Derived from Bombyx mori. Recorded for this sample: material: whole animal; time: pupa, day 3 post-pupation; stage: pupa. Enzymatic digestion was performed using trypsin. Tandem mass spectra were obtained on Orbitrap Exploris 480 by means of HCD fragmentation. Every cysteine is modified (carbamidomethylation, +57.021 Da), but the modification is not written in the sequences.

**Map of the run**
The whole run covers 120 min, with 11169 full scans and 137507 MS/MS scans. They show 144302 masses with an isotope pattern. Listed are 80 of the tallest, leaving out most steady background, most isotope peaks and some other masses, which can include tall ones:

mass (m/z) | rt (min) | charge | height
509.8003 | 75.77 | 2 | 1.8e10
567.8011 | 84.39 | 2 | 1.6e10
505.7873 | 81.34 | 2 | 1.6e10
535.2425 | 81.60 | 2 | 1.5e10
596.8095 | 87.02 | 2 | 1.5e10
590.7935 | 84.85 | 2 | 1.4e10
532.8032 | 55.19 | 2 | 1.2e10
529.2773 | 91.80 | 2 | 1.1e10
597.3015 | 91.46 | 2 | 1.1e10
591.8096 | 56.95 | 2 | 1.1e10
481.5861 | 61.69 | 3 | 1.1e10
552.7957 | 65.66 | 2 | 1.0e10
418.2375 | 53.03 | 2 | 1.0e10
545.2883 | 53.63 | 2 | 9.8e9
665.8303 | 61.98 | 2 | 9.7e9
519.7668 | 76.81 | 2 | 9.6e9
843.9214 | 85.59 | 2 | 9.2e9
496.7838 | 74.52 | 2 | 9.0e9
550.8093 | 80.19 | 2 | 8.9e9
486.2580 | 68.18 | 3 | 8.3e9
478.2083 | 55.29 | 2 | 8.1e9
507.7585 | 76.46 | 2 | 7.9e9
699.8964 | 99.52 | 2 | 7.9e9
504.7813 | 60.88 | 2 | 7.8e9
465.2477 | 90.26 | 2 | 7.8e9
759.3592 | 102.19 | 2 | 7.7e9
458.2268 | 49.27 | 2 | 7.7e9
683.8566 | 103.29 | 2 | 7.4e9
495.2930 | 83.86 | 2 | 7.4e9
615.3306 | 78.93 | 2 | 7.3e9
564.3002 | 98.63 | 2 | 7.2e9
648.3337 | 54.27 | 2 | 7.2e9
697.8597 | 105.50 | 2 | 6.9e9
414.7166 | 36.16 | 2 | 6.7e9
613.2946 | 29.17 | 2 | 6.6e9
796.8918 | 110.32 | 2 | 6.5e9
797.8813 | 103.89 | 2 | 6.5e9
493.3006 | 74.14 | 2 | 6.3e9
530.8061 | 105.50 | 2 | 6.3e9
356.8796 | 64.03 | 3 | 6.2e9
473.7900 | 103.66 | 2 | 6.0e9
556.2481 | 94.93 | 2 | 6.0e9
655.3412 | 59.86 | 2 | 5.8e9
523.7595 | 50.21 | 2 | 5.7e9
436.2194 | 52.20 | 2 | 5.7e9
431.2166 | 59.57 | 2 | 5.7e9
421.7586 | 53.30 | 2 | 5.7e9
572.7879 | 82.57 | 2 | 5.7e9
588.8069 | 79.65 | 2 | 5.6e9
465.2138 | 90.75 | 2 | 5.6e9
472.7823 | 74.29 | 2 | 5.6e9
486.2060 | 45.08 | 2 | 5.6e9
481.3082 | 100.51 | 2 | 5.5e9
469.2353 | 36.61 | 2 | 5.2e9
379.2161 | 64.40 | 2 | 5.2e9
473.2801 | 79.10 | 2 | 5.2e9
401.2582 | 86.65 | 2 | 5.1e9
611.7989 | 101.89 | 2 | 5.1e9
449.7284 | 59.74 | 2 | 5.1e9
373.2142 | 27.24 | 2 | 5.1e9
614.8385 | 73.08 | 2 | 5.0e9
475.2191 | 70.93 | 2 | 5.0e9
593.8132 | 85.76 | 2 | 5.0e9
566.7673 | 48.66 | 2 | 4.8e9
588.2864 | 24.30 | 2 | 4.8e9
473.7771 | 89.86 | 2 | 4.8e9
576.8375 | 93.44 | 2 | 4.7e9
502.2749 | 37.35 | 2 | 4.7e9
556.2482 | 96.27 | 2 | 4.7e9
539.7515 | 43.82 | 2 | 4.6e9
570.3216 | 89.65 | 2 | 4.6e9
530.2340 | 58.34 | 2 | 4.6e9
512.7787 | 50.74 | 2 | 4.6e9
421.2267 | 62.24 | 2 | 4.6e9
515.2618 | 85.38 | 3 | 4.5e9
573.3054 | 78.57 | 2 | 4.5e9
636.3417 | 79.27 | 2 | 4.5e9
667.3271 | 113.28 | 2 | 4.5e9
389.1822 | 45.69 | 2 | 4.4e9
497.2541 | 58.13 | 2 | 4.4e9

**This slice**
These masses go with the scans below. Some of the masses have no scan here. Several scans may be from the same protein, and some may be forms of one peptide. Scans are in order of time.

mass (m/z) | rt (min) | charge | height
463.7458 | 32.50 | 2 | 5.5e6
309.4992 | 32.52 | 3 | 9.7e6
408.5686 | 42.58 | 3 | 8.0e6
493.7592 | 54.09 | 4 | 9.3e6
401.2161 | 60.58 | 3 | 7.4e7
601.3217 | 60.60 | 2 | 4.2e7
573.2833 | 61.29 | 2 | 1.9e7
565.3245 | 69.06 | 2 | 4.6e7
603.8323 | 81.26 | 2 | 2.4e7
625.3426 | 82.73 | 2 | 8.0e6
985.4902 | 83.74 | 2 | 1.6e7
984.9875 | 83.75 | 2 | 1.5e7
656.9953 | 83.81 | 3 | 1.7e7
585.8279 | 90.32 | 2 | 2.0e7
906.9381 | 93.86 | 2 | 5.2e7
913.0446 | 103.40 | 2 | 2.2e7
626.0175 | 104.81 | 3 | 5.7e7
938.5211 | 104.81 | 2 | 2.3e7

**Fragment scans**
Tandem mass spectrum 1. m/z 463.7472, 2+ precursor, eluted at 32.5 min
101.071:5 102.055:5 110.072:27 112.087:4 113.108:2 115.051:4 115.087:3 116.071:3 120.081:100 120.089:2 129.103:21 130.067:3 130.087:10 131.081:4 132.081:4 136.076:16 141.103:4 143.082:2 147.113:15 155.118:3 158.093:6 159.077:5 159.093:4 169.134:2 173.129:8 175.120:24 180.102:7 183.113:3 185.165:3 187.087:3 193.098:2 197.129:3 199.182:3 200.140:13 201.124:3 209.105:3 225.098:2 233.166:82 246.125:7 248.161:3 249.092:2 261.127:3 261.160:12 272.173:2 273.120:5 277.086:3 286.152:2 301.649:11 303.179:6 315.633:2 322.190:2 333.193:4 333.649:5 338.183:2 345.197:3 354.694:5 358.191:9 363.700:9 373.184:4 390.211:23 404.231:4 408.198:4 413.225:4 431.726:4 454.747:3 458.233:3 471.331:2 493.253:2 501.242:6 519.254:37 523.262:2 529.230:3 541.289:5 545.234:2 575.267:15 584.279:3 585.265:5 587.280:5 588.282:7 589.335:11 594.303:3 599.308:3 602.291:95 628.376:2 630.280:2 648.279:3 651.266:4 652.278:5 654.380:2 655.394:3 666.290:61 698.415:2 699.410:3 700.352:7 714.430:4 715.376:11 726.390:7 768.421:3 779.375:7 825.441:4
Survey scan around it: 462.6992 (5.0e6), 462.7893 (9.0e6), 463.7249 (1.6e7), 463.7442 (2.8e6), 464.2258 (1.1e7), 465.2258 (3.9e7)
Plausible peptides:
* TGNLHAWK, probability 90%
Source protein: Beta-galactosidase (100302607, A0A8R2R023)
Labelled peaks: imm(H) (110.072), y1-H2O (129.103), y1-NH3 (130.087), a2 (131.081), y1 (147.113), b2 (159.077), imm(W) (159.093), b3 (273.120), y2 (333.193), y3 (404.231), y7++ (413.225), precursor-H2O++ (454.747), b5 (523.262), y4 (541.289), b6 (594.303), y5 (654.380), y6 (768.421), y7 (825.441)
Probable second peptide in the scan: FIM[Oxidation]ESGAR (2+), giving y1 (175.120), b2 (261.160), y3 (303.179), y4 (390.211), b3 (408.198), y5 (519.254), y6 (666.290), y7 (779.375)

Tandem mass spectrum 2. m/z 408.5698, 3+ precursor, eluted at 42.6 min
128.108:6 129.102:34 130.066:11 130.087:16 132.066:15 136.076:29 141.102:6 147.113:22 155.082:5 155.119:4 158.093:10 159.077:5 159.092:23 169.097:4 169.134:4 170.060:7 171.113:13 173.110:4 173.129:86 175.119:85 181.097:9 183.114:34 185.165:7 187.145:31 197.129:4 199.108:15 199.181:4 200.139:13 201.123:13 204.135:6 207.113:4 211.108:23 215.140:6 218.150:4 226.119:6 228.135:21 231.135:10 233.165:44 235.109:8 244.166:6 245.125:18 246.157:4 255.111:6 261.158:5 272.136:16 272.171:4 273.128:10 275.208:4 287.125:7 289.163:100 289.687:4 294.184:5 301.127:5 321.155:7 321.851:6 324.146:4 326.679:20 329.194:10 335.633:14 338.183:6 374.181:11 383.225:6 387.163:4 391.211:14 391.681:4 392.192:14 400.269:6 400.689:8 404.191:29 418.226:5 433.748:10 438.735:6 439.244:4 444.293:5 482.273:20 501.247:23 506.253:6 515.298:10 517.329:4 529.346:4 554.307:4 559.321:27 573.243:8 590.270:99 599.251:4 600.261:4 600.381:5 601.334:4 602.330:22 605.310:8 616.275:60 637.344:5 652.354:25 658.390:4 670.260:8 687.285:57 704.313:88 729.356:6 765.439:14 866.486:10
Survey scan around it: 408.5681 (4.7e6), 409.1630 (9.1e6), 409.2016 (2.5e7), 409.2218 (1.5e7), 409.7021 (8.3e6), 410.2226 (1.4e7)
Plausible peptides:
* FIPTIHDRPK, probability 90%
Source protein: Beta-galactosidase (100302607, A0A8R2R023)
Labelled peaks: y1-H2O (129.102), y1-NH3 (130.087), y1 (147.113), a2 (233.165), y2 (244.166), b2 (261.158), y8+++ (321.851), y5++ (326.679), y6++ (383.225), y3 (400.269), y7++ (433.748), y8++ (482.273), y4 (515.298), y5 (652.354), y6 (765.439), y7 (866.486)

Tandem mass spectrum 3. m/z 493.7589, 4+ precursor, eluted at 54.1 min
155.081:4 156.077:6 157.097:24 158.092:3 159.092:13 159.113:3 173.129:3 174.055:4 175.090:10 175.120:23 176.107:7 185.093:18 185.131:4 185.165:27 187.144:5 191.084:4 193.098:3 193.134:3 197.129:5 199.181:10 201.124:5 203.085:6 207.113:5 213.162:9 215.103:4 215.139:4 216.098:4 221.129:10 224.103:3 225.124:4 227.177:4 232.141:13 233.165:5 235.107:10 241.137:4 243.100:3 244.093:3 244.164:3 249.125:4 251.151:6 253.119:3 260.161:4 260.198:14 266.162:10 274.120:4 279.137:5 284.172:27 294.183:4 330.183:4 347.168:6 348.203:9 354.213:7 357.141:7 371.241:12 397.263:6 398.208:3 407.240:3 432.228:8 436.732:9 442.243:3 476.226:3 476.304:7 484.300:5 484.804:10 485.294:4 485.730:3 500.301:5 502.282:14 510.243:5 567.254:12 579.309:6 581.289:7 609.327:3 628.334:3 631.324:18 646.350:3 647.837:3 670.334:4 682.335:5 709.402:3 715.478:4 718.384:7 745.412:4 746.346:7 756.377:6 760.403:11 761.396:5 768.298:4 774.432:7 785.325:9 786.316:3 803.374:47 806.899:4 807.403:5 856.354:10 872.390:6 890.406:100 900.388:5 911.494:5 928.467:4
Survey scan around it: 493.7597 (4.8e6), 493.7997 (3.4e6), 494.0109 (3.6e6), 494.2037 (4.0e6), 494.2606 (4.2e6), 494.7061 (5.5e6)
Plausible peptides:
* VLFTNENDKTNEGIIHK, probability 65%
Source protein: Beta-galactosidase (100302607, A0A8R2R023), if the peptide is right
Labelled peaks: a2 (185.165), b2 (213.162), y2-H2O (266.162), y2 (284.172), y3 (397.263), y13++ (756.377), y14++ (806.899), y14++ M+1 (807.403), y8 (911.494), y16-NH3++ (928.467)

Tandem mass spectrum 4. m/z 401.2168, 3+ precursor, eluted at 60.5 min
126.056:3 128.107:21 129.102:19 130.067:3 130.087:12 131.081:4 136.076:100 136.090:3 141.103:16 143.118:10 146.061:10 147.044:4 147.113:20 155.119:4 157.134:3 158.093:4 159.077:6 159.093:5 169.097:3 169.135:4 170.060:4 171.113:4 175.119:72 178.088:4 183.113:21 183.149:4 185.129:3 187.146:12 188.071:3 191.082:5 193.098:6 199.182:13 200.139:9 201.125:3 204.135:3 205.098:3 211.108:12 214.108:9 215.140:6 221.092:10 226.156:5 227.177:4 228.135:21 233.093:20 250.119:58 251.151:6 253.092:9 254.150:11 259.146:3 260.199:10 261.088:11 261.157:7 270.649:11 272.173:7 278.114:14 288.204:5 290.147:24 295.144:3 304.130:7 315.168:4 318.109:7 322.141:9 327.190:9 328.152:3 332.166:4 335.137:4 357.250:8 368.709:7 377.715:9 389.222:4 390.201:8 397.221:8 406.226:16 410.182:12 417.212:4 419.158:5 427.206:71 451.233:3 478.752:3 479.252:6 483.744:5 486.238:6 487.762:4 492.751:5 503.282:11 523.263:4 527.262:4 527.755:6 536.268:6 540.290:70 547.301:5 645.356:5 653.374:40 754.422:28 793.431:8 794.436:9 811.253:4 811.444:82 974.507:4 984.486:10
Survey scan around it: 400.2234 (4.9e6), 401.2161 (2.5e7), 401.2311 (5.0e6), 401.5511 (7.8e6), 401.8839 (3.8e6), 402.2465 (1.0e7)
Plausible peptides:
* INYGTLLHDR, probability 99%
Source protein: Beta-galactosidase (100302607, A0A8R2R023)
Labelled peaks: int. GT-CO (131.081), imm(Y) (136.076), y1-NH3 (158.093), int. GT (159.077), y1 (175.119), int. TL-CO (187.146), int. YG-CO (193.098), int. LL-CO (199.182), a2 (200.139), y3-H2O++ (205.098), b2-NH3 (211.108), y3++ (214.108), int. TL (215.140), int. YG (221.092), int. LL (227.177), b2 (228.135), int. NY-CO (250.119), int. LH (251.151), int. HD (253.092), y4++ (270.649), int. NY (278.114), y2 (290.147), int. YGT-H2O (304.130), int. YGT (322.141), y5++ (327.190), int. NYG (335.137), y6-H2O++ (368.709), y6++ (377.715), y7-H2O++ (397.221), y7++ (406.226), y3-NH3 (410.182), y3 (427.206), y8-H2O++ (478.752), y8++ (487.762), y4-NH3 (523.263), y9-NH3++ (536.268), y4 (540.290), y5 (653.374), y6 (754.422), y7-H2O (793.431), y7 (811.444), y8 (974.507)

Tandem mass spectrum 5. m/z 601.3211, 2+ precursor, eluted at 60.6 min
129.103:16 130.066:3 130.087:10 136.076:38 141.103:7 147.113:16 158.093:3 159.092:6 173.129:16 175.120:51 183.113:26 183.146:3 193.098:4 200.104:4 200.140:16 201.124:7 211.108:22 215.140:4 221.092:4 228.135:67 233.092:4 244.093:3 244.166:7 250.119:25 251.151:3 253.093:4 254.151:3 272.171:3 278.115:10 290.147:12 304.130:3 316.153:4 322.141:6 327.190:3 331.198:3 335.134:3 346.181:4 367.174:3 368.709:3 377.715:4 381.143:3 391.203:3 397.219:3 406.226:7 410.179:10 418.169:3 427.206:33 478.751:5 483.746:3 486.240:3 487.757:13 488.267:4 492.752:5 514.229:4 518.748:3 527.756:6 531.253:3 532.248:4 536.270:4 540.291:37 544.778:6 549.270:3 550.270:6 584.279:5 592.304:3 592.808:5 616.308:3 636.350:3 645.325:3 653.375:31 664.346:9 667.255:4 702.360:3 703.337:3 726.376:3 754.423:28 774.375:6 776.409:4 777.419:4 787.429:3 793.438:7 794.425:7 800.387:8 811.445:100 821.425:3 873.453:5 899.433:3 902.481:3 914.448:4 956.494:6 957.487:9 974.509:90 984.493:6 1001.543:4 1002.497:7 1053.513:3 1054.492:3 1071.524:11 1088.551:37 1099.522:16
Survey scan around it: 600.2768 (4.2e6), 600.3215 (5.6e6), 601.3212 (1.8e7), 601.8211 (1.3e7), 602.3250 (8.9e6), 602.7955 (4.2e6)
Same neutral mass as scan 4, at another charge and at about the same time. Recurring here: that scan's y5, y5++, y6, y6++, y7, y7++, y8 and y8++.
Plausible peptides:
* INYGTLLHDR, probability 99%
Source protein: Beta-galactosidase (100302607, A0A8R2R023)
Labelled peaks: imm(Y) (136.076), y1-NH3 (158.093), y1 (175.120), int. YG-CO (193.098), a2 (200.140), b2-NH3 (211.108), int. TL (215.140), int. YG (221.092), b2 (228.135), int. NY-CO (250.119), int. LH (251.151), int. HD (253.093), int. NY (278.115), y2 (290.147), int. YGT-H2O (304.130), int. YGT (322.141), y5++ (327.190), int. NYG (335.134), y6-H2O++ (368.709), y6++ (377.715), b3 (391.203), y7-H2O++ (397.219), y7++ (406.226), y3-NH3 (410.179), y3 (427.206), y8-H2O++ (478.751), y8++ (487.757), b5-H2O (531.253), y9-NH3++ (536.270), y4 (540.291), y9++ (544.778), b5 (549.270), precursor-NH3++ (592.808), y5-NH3 (636.350), b6-NH3 (645.325), y5 (653.375), y6 (754.423), y7-H2O (793.438), y7-NH3 (794.425), y7 (811.445), y8-H2O (956.494), y8-NH3 (957.487), y8 (974.509), y9-NH3 (1071.524), y9 (1088.551)

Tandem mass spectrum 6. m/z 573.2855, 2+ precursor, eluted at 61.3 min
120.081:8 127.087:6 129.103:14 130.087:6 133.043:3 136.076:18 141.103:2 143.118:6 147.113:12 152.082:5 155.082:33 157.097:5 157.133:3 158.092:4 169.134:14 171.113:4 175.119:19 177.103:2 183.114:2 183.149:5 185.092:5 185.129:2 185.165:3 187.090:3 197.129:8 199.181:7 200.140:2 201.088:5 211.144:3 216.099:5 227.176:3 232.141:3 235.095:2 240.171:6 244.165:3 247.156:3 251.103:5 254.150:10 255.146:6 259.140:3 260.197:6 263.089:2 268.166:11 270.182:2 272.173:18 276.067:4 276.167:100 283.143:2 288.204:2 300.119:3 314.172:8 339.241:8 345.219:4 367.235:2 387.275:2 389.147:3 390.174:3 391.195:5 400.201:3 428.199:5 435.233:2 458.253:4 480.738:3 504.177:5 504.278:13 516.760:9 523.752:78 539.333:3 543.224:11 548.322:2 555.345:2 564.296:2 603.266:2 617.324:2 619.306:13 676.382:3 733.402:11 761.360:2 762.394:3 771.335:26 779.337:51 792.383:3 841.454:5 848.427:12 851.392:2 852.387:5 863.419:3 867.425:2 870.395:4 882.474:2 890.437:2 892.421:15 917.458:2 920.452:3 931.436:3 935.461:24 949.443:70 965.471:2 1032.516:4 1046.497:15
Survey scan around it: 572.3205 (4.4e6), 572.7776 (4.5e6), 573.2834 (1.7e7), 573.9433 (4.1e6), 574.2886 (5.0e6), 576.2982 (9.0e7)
Plausible peptides:
* VPGICDIDTR, probability 99%
Source protein: Beta-galactosidase (100302607, A0A8R2R023)
Labelled peaks: int. PG-CO (127.087), imm(C(cam)) (133.043), int. GI-CO (143.118), int. PG (155.082), y1-NH3 (158.092), a2 (169.134), int. GI (171.113), y1 (175.119), b2 (197.129), b3 (254.150), y2-NH3 (259.140), int. PGI (268.166), int. CD (276.067), y2 (276.167), a4 (339.241), b4 (367.235), int. ICD (389.147), y6++ (390.174), y3 (391.195), int. PGIC (428.199), int. CDID (504.177), y4 (504.278), y9++ (523.752), int. PGICD (543.224), y5 (619.306), y6 (779.337), b8-H2O (852.387), y7 (892.421), y8-H2O (931.436), y8 (949.443), y9 (1046.497)

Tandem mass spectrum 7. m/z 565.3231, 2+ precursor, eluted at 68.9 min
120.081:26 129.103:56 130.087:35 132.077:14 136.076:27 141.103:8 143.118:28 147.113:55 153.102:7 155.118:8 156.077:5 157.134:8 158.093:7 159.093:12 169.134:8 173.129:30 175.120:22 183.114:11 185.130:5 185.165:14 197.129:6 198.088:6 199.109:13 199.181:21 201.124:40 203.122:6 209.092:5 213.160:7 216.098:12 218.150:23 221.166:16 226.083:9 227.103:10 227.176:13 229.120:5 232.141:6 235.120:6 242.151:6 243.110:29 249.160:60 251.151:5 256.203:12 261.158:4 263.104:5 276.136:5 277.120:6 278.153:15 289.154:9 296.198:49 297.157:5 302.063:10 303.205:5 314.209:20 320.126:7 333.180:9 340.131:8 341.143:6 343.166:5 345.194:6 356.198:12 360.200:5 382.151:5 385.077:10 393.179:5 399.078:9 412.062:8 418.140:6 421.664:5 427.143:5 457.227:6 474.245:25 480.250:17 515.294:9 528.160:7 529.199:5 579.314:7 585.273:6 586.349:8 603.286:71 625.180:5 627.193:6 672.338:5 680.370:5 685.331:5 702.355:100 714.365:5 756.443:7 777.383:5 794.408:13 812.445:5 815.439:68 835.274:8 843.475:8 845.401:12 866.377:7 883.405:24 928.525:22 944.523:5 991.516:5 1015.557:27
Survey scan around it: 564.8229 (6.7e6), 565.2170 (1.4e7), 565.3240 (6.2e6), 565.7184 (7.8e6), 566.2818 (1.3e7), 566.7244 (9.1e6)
Plausible peptides:
* LSLLVENQGR with an M+1 precursor, probability 99%
Source protein: Beta-galactosidase (100302607, A0A8R2R023)
Labelled peaks: y1-NH3 (158.093), a2 (173.129), y1 (175.120), b2-H2O (183.114), b2 (201.124), y2 (232.141), b3-H2O (296.198), b3 (314.209), y3 (360.200), y4 (474.245), y5-H2O (585.273), y5 (603.286), y6-NH3 (685.331), y6 (702.355), y7 (815.439), y8 (928.525), y9 (1015.557)

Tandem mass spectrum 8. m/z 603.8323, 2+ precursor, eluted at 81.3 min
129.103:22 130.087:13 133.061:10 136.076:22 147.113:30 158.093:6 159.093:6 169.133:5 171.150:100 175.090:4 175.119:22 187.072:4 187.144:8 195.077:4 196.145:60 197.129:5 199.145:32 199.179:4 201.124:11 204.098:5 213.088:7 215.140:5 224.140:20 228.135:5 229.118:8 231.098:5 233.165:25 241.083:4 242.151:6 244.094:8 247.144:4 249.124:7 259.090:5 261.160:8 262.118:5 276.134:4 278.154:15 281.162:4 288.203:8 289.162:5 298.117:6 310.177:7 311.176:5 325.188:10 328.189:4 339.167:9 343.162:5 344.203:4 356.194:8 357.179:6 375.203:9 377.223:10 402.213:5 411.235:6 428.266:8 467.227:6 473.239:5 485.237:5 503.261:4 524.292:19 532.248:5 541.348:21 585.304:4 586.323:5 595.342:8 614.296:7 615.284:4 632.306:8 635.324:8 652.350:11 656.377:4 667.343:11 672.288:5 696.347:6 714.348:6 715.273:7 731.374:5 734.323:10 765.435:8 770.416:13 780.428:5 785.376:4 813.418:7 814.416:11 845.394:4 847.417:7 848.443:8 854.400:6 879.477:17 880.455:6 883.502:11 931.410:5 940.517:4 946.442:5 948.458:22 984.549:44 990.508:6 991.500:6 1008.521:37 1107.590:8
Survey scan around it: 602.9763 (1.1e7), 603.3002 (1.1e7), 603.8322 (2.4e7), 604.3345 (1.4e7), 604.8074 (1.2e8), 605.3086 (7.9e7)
Plausible peptides:
* VVENLQFVMK, probability 99%
Source protein: Beta-galactosidase (100302607, A0A8R2R023)
Labelled peaks: y1-H2O (129.103), y1-NH3 (130.087), y1 (147.113), a2 (171.150), b2 (199.145), y2 (278.154), b3-H2O (310.177), b3 (328.189), int. ENL-H2O (339.167), int. VEN (343.162), int. NLQ (356.194), int. ENL (357.179), int. QFV (375.203), y3 (377.223), int. ENLQ (485.237), int. NLQF (503.261), y4 (524.292), y5-NH3 (635.324), y5 (652.350), y6 (765.435), b7-NH3 (813.418), y7 (879.477), y8-H2O (990.508), y8-NH3 (991.500), y8 (1008.521), y9 (1107.590)

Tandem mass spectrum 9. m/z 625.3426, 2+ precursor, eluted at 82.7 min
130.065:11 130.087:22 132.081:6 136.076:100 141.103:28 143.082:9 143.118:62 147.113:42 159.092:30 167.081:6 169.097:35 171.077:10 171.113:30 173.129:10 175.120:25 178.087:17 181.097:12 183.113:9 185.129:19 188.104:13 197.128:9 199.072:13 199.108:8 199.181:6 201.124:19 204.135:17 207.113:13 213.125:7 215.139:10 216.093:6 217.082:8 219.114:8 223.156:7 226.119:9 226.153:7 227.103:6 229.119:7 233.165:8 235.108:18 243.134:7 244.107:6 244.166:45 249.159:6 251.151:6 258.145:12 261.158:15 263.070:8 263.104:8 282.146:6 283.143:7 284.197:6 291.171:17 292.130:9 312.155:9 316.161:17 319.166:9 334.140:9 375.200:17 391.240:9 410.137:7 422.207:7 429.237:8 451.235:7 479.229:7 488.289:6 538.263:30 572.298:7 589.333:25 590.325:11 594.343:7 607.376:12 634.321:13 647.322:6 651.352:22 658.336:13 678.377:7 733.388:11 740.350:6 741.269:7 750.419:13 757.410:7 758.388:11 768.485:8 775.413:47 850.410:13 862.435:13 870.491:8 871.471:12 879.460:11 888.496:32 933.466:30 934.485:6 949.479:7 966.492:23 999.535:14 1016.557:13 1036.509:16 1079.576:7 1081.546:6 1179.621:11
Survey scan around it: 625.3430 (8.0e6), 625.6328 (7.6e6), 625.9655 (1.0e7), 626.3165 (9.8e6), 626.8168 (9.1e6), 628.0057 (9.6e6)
Plausible peptides:
* GILSEVIYNNK, probability 99%
Source protein: Beta-galactosidase (100302607, A0A8R2R023)
Labelled peaks: y1-NH3 (130.087), imm(Y) (136.076), a2 (143.118), y1 (147.113), b2 (171.113), y2 (261.158), b3 (284.197), y3 (375.200), int. LSEV (429.237), y4 (538.263), y5-NH3 (634.321), y5 (651.352), y6-NH3 (733.388), y6 (750.419), y7-NH3 (862.435), y7 (879.460), y8 (966.492), y9 (1079.576)

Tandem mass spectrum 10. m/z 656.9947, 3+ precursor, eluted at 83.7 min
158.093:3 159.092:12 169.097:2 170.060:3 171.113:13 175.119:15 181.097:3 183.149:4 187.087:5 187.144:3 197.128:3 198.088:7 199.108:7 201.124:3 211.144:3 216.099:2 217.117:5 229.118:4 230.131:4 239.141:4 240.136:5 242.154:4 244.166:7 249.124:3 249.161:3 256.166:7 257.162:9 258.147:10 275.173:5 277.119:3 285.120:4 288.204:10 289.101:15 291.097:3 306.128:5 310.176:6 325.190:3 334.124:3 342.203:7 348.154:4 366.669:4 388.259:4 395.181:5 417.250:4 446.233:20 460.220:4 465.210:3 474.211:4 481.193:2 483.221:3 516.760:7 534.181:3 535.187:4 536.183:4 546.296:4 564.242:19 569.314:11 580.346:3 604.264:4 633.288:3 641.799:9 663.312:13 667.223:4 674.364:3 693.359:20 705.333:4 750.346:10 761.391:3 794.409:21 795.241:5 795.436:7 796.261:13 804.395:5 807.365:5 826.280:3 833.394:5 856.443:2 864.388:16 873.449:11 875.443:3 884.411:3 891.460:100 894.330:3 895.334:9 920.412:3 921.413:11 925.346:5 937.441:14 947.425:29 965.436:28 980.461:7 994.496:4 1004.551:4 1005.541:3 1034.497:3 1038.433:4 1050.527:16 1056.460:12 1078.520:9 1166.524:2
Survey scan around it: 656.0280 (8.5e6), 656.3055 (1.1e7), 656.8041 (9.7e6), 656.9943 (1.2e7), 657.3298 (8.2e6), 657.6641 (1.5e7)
Plausible peptides:
* RYEDVSGGTLPTFEELR, probability 99%
Source protein: Beta-galactosidase (100302607, A0A8R2R023)
Labelled peaks: y1-NH3 (158.093), int. PT-CO (171.113), y1 (175.119), int. PT-H2O (181.097), int. LP-CO (183.149), int. GGT-H2O (198.088), int. PT (199.108), int. LP (211.144), int. GGT (216.099), int. TF (249.124), int. FE (277.119), y2 (288.204), b6-H2O++ (366.669), b7-H2O++ (395.181), y3 (417.250), y7++ (446.233), b9++ (483.221), y4 (546.296), b4 (564.242), int. PTFEE (604.264), b5 (663.312), y5 (693.359), b6 (750.346), y6 (794.409), b7 (807.365), b8 (864.388), y7-H2O (873.449), y7 (891.460), a9 (937.441), b9-H2O (947.425), b9 (965.436), y8 (1004.551), a10 (1050.527), b10 (1078.520)

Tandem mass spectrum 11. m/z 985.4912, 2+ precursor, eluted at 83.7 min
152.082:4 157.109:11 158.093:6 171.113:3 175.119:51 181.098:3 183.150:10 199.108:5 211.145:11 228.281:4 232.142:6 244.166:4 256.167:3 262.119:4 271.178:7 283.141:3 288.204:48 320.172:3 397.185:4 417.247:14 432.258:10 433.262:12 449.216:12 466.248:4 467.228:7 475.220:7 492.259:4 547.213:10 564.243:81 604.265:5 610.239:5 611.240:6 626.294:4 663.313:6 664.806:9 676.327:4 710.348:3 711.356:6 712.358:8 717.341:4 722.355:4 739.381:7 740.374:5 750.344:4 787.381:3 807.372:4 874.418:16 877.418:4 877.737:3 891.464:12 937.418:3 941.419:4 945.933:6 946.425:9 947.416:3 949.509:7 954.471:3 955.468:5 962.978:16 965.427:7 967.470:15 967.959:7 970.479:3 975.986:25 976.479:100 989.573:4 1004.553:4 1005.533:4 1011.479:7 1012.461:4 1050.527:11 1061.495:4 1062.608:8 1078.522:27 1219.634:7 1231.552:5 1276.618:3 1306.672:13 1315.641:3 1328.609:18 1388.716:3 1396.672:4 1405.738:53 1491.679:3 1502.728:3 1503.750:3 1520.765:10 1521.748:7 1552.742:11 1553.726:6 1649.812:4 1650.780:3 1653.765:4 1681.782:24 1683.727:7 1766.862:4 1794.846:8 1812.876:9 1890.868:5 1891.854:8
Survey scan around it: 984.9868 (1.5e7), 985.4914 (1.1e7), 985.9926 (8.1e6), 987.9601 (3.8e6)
Plausible peptides:
* RYEDVSGGTLPTFEELR with an M+1 precursor, probability 99%
Source protein: Beta-galactosidase (100302607, A0A8R2R023)
Labelled peaks: y1-H2O (157.109), y1-NH3 (158.093), int. PT-CO (171.113), y1 (175.119), int. PT-H2O (181.098), int. LP-CO (183.150), int. PT (199.108), int. LP (211.145), y2-NH3 (271.178), y2 (288.204), b2 (320.172), y3 (417.247), b3 (449.216), int. PTFE (475.220), b4-NH3 (547.213), b4 (564.243), int. PTFEE (604.265), b5 (663.313), y5-NH3 (676.327), b13++ (712.358), a6 (722.355), b6 (750.344), b7 (807.372), y7 (891.464), b9-H2O (947.416), b9 (965.427), precursor-H2O++ (975.986), precursor-NH3++ (976.479), y8 (1004.553), a10 (1050.527), b10-NH3 (1061.495), b10 (1078.522), y11 (1219.634), b12 (1276.618), y12 (1306.672), y13-NH3 (1388.716), y13 (1405.738), y14-NH3 (1503.750), y14 (1520.765), b14 (1552.742), y15 (1649.812), b15 (1681.782), a16 (1766.862), b16 (1794.846), y16 (1812.876)

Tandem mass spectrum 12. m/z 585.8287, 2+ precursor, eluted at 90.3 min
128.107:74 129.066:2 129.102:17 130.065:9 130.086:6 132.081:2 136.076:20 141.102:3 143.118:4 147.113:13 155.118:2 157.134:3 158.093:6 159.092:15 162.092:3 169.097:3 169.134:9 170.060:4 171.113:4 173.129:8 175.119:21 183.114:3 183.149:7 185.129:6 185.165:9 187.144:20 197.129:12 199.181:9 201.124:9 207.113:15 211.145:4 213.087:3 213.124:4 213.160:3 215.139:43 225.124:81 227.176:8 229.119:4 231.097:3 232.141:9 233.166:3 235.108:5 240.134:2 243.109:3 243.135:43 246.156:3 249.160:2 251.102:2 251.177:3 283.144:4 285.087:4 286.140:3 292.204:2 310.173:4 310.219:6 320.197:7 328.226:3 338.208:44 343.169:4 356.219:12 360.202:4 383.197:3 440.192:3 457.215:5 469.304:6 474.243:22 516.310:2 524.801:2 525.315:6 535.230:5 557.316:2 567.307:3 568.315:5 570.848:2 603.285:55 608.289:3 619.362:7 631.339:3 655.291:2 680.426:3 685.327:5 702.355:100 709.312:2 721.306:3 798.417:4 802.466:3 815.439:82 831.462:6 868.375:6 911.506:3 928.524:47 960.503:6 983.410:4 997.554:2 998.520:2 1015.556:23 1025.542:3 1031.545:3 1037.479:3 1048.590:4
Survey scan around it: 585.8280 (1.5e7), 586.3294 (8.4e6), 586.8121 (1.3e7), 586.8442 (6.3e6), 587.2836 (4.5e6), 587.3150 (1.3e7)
Plausible peptides:
* [Acetyl]-LSLLVENQGR, probability 85%
Source protein: Beta-galactosidase (100302607, A0A8R2R023)
Labelled peaks: a1 (128.107), y1-NH3 (158.093), int. SL-CO (173.129), y1 (175.119), int. SL-H2O (183.114), int. LV-CO (185.165), int. LL-CO (199.181), int. SL (201.124), int. LV (213.160), a2 (215.139), b2-H2O (225.124), int. LL (227.176), int. VE (229.119), y2 (232.141), int. NQ (243.109), b2 (243.135), a3 (328.226), b3-H2O (338.208), y3-NH3 (343.169), b3 (356.219), y3 (360.202), y4-NH3 (457.215), b4 (469.304), y4 (474.243), y5 (603.285), y6-NH3 (685.327), y6 (702.355), y7-NH3 (798.417), y7 (815.439), y8 (928.524), y9-H2O (997.554), y9-NH3 (998.520), y9 (1015.556)

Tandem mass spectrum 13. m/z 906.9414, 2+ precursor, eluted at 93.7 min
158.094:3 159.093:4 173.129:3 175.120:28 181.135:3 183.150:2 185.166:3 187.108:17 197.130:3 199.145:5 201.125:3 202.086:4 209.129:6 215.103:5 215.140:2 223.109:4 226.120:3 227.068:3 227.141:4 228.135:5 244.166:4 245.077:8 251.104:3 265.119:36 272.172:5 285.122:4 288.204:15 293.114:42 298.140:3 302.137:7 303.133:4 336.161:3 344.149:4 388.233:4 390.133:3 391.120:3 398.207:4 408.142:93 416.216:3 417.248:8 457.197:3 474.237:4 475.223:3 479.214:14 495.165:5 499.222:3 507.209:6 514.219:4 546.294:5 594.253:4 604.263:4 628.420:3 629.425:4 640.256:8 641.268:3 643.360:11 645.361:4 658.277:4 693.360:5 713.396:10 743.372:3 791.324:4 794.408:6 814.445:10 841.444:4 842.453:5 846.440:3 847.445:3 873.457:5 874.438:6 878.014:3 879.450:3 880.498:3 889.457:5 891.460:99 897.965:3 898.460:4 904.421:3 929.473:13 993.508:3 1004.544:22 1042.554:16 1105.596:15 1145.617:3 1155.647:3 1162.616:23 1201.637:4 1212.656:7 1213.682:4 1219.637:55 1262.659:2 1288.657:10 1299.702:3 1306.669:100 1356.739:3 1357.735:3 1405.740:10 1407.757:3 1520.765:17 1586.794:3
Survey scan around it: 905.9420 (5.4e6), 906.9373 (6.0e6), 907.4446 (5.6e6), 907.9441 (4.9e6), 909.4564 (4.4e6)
Relative to scan 10, the neutral mass is about 156.09 Da lighter. The peaks in common include that scan's y1, y2, y3, y4, y5, y6, y7 and y8. Moved by the same mass: that scan's b4 to 408.142 (b3 here), b5 to 507.209 (b4 here).
Plausible peptides:
* YEDVSGGTLPTFEELR, probability 99%
Source protein: Beta-galactosidase (100302607, A0A8R2R023)
Labelled peaks: y1-NH3 (158.094), y1 (175.120), int. VS (187.108), int. TL-H2O (197.130), int. DV (215.103), int. TL (215.140), int. ED-H2O (227.068), int. ED (245.077), a2 (265.119), y2 (288.204), b2 (293.114), int. DVS (302.137), int. SGGT (303.133), int. EDV (344.149), b3-H2O (390.133), b3 (408.142), y3 (417.248), int. PTFE (475.223), a4 (479.214), b4 (507.209), y4 (546.294), int. PTFEE (604.263), y5 (693.360), b8-H2O (791.324), y6 (794.408), y7-H2O (873.457), y7-NH3 (874.438), y7 (891.460), y8 (1004.544), y9 (1105.596), y10 (1162.616), y11-H2O (1201.637), y11 (1219.637), y12-H2O (1288.657), y12 (1306.669), y13 (1405.740), y14 (1520.765)

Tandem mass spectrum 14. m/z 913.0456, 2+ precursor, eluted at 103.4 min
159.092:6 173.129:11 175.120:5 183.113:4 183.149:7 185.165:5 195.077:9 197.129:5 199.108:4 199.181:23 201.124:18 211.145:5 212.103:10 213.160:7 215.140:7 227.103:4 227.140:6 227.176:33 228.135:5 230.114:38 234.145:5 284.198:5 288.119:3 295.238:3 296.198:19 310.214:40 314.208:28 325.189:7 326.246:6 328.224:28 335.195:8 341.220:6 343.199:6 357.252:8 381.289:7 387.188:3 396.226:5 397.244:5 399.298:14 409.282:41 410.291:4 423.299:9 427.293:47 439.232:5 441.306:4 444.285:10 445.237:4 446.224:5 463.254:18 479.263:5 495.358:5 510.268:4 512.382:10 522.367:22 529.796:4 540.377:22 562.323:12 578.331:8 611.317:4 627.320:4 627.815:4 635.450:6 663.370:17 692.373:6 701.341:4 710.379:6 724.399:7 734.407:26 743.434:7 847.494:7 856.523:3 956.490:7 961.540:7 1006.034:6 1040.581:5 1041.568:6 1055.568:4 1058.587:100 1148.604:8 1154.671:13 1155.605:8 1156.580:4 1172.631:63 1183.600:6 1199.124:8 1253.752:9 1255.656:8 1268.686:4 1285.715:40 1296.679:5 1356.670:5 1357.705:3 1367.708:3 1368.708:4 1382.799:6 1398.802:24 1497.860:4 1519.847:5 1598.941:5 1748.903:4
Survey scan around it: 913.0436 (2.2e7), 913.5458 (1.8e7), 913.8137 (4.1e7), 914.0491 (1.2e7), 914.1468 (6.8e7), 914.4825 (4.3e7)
Plausible peptides:
* ILTVLINPNIATVQTSK, probability 99%
Source protein: Beta-galactosidase (100302607, A0A8R2R023)
Labelled peaks: int. TV-CO (173.129), int. TV-H2O (183.113), int. VL-CO (185.165), int. LT-H2O (197.129), a2 (199.181), int. TV (201.124), int. NP (212.103), int. VL (213.160), int. LT (215.140), b2 (227.176), int. IN (228.135), y2 (234.145), int. LTV-H2O (296.198), b3-H2O (310.214), int. LTV (314.208), int. INP (325.189), int. VLI (326.246), b3 (328.224), y3 (335.195), int. LIN (341.220), int. PNIA (396.226), a4 (399.298), b4-H2O (409.282), b4 (427.293), int. INPN (439.232), y4-H2O (445.237), y4-NH3 (446.224), y4 (463.254), a5 (512.382), b5-H2O (522.367), y10++ (529.796), b5 (540.377), y5 (562.323), b6-H2O (635.450), y6 (663.370), y7 (734.407), y8 (847.494), y9 (961.540), y10-H2O (1040.581), y10-NH3 (1041.568), y10 (1058.587), y11-NH3 (1155.605), y11 (1172.631), y12-NH3 (1268.686), y12 (1285.715), y13 (1398.802), y14 (1497.860)
Probable second peptide in the scan: TQLTGEVVYNDHEVGLQIALDSPIK (3+), giving b2 (230.114), b3 (343.199), y3 (357.252), y4 (444.285), y7 (743.434), y8 (856.523), y12 (1253.752), y13 (1382.799), y14 (1519.847)

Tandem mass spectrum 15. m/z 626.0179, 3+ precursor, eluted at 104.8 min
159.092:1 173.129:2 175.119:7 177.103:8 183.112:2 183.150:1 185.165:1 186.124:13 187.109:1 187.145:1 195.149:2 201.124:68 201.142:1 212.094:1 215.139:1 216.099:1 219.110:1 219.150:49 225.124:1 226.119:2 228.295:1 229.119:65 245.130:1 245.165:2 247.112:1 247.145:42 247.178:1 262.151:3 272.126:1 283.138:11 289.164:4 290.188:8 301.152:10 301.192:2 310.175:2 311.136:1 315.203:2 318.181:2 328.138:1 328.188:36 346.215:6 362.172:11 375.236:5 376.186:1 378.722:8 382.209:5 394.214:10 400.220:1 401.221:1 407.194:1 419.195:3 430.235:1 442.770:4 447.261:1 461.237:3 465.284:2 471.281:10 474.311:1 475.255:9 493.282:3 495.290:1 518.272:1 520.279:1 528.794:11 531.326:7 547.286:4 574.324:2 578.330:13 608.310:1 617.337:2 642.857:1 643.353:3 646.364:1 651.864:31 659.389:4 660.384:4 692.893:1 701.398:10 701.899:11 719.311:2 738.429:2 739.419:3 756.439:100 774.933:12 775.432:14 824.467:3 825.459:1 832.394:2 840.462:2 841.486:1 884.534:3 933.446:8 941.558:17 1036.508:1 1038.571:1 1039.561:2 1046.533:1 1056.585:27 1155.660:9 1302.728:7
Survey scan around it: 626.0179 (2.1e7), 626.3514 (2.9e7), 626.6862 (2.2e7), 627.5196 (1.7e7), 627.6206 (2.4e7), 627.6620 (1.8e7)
Plausible peptides:
* DLVFVFVDGKPQGVLSR, probability 99%
Source protein: Beta-galactosidase (100302607, A0A8R2R023)
Labelled peaks: y1 (175.119), int. GK (186.124), a2 (201.124), int. VF-CO (219.150), int. PQ (226.119), b2 (229.119), int. VF (247.145), y2 (262.151), int. VDG (272.126), int. DGK (301.152), b3-H2O (310.175), b3 (328.188), int. VFV (346.215), int. FVD (362.172), y3 (375.236), y7++ (378.722), int. PQGV (382.209), int. FVF (394.214), int. VDGK (400.220), int. FVDG (419.195), y8++ (442.770), a4 (447.261), y9++ (471.281), b4 (475.255), int. VFVF (493.282), int. PQGVL (495.290), y10-NH3++ (520.279), y10++ (528.794), y5 (531.326), b5 (574.324), y11++ (578.330), y12-H2O++ (642.857), y12-NH3++ (643.353), y12++ (651.864), y6 (659.389), y13++ (701.398), y13++ M+1 (701.899), y7-H2O (738.429), y7 (756.439), y14++ (774.933), y14++ M+1 (775.432), y15++ (824.467), y8 (884.534), y9 (941.558), y10-H2O (1038.571), y10-NH3 (1039.561), y10 (1056.585), y11 (1155.660), y12 (1302.728)

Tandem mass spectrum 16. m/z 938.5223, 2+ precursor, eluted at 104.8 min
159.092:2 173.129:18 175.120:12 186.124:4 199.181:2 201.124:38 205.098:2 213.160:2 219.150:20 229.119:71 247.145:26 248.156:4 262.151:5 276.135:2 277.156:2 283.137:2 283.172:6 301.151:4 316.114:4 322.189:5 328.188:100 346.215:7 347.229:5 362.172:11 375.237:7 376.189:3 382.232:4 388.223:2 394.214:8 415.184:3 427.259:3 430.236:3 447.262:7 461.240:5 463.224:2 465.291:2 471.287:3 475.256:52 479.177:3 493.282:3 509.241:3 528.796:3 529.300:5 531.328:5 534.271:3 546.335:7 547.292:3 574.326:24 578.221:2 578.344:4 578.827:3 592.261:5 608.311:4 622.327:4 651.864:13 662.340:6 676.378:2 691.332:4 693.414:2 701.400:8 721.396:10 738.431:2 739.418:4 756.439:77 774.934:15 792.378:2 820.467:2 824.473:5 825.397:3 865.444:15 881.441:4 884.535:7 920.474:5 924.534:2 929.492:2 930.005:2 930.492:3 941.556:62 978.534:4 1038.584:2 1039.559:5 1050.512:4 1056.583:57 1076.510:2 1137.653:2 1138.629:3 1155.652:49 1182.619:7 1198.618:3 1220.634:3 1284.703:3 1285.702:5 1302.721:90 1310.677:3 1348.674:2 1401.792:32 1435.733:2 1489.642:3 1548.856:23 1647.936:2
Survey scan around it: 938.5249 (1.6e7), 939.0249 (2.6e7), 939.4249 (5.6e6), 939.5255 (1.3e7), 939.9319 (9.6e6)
The same neutral mass as scan 15, at another charge and at about the same time. The peaks in common include scan 15's y10, y10++, y11, y12, y12++, y13++, y14++ and y15++.
Plausible peptides:
* DLVFVFVDGKPQGVLSR, probability 99%
Source protein: Beta-galactosidase (100302607, A0A8R2R023)
Labelled peaks: y1 (175.120), int. GK (186.124), a2 (201.124), int. LV (213.160), int. VF-CO (219.150), b2 (229.119), int. VF (247.145), y2 (262.151), int. DGK (301.151), b3 (328.188), int. VFV (346.215), int. FVD (362.172), y3 (375.237), int. FVF (394.214), a4 (447.262), int. VFVD (461.240), y9++ (471.287), b4 (475.256), int. VFVF (493.282), y10++ (528.796), y5 (531.328), a5 (546.335), b5 (574.326), y12++ (651.864), y13++ (701.400), b6 (721.396), y7-H2O (738.431), y7-NH3 (739.418), y7 (756.439), y14++ (774.934), b7 (820.467), y15++ (824.473), y8 (884.535), y9-NH3 (924.534), precursor-NH3++ (930.005), y9 (941.556), y10-NH3 (1039.559), y10 (1056.583), y11-NH3 (1138.629), y11 (1155.652), y12-H2O (1284.703), y12-NH3 (1285.702), y12 (1302.721), y13 (1401.792), y14 (1548.856), y15 (1647.936)
Probable second peptide in the scan: SSM[Oxidation]DMQGFIPEYLSTR (2+), giving y7 (865.444), y8 (978.534), y10 (1182.619), y11 (1310.677)

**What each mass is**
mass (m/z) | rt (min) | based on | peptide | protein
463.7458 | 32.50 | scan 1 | TGNLHAWK | Beta-galactosidase (A0A8R2R023)
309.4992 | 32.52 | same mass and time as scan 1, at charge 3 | TGNLHAWK | Beta-galactosidase (A0A8R2R023)
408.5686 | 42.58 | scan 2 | FIPTIHDRPK | Beta-galactosidase (A0A8R2R023)
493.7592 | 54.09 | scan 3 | VLFTNENDKTNEGIIHK (uncertain) | Beta-galactosidase (A0A8R2R023), if the peptide is right
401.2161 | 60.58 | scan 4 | INYGTLLHDR | Beta-galactosidase (A0A8R2R023)
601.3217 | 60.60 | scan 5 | INYGTLLHDR | Beta-galactosidase (A0A8R2R023)
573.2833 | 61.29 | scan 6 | VPGICDIDTR | Beta-galactosidase (A0A8R2R023)
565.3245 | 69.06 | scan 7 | LSLLVENQGR with an M+1 precursor | Beta-galactosidase (A0A8R2R023)
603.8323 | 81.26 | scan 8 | VVENLQFVMK | Beta-galactosidase (A0A8R2R023)
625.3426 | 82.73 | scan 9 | GILSEVIYNNK | Beta-galactosidase (A0A8R2R023)
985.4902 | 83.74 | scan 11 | RYEDVSGGTLPTFEELR with an M+1 precursor | Beta-galactosidase (A0A8R2R023)
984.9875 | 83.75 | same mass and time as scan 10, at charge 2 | RYEDVSGGTLPTFEELR | Beta-galactosidase (A0A8R2R023)
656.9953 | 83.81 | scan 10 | RYEDVSGGTLPTFEELR | Beta-galactosidase (A0A8R2R023)
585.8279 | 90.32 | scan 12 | [Acetyl]-LSLLVENQGR | Beta-galactosidase (A0A8R2R023)
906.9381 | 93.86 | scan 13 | YEDVSGGTLPTFEELR | Beta-galactosidase (A0A8R2R023)
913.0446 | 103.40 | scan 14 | ILTVLINPNIATVQTSK | Beta-galactosidase (A0A8R2R023)
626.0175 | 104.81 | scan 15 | DLVFVFVDGKPQGVLSR | Beta-galactosidase (A0A8R2R023)
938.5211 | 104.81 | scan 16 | DLVFVFVDGKPQGVLSR | Beta-galactosidase (A0A8R2R023)

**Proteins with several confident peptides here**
- Scans 1, 2, 4, 5, 6, 7, 8, 9, 10, 11, 12, 13, 14, 15 and 16: 11 peptides of Beta-galactosidase (100302607, A0A8R2R023). These scans cover residues 415-431, 457-473, 490-509, 511-521, 641-648, 833-842, 952-961, 1099-1108 and 1142-1158 of its 2942 residues. Scan 3 may belong here too.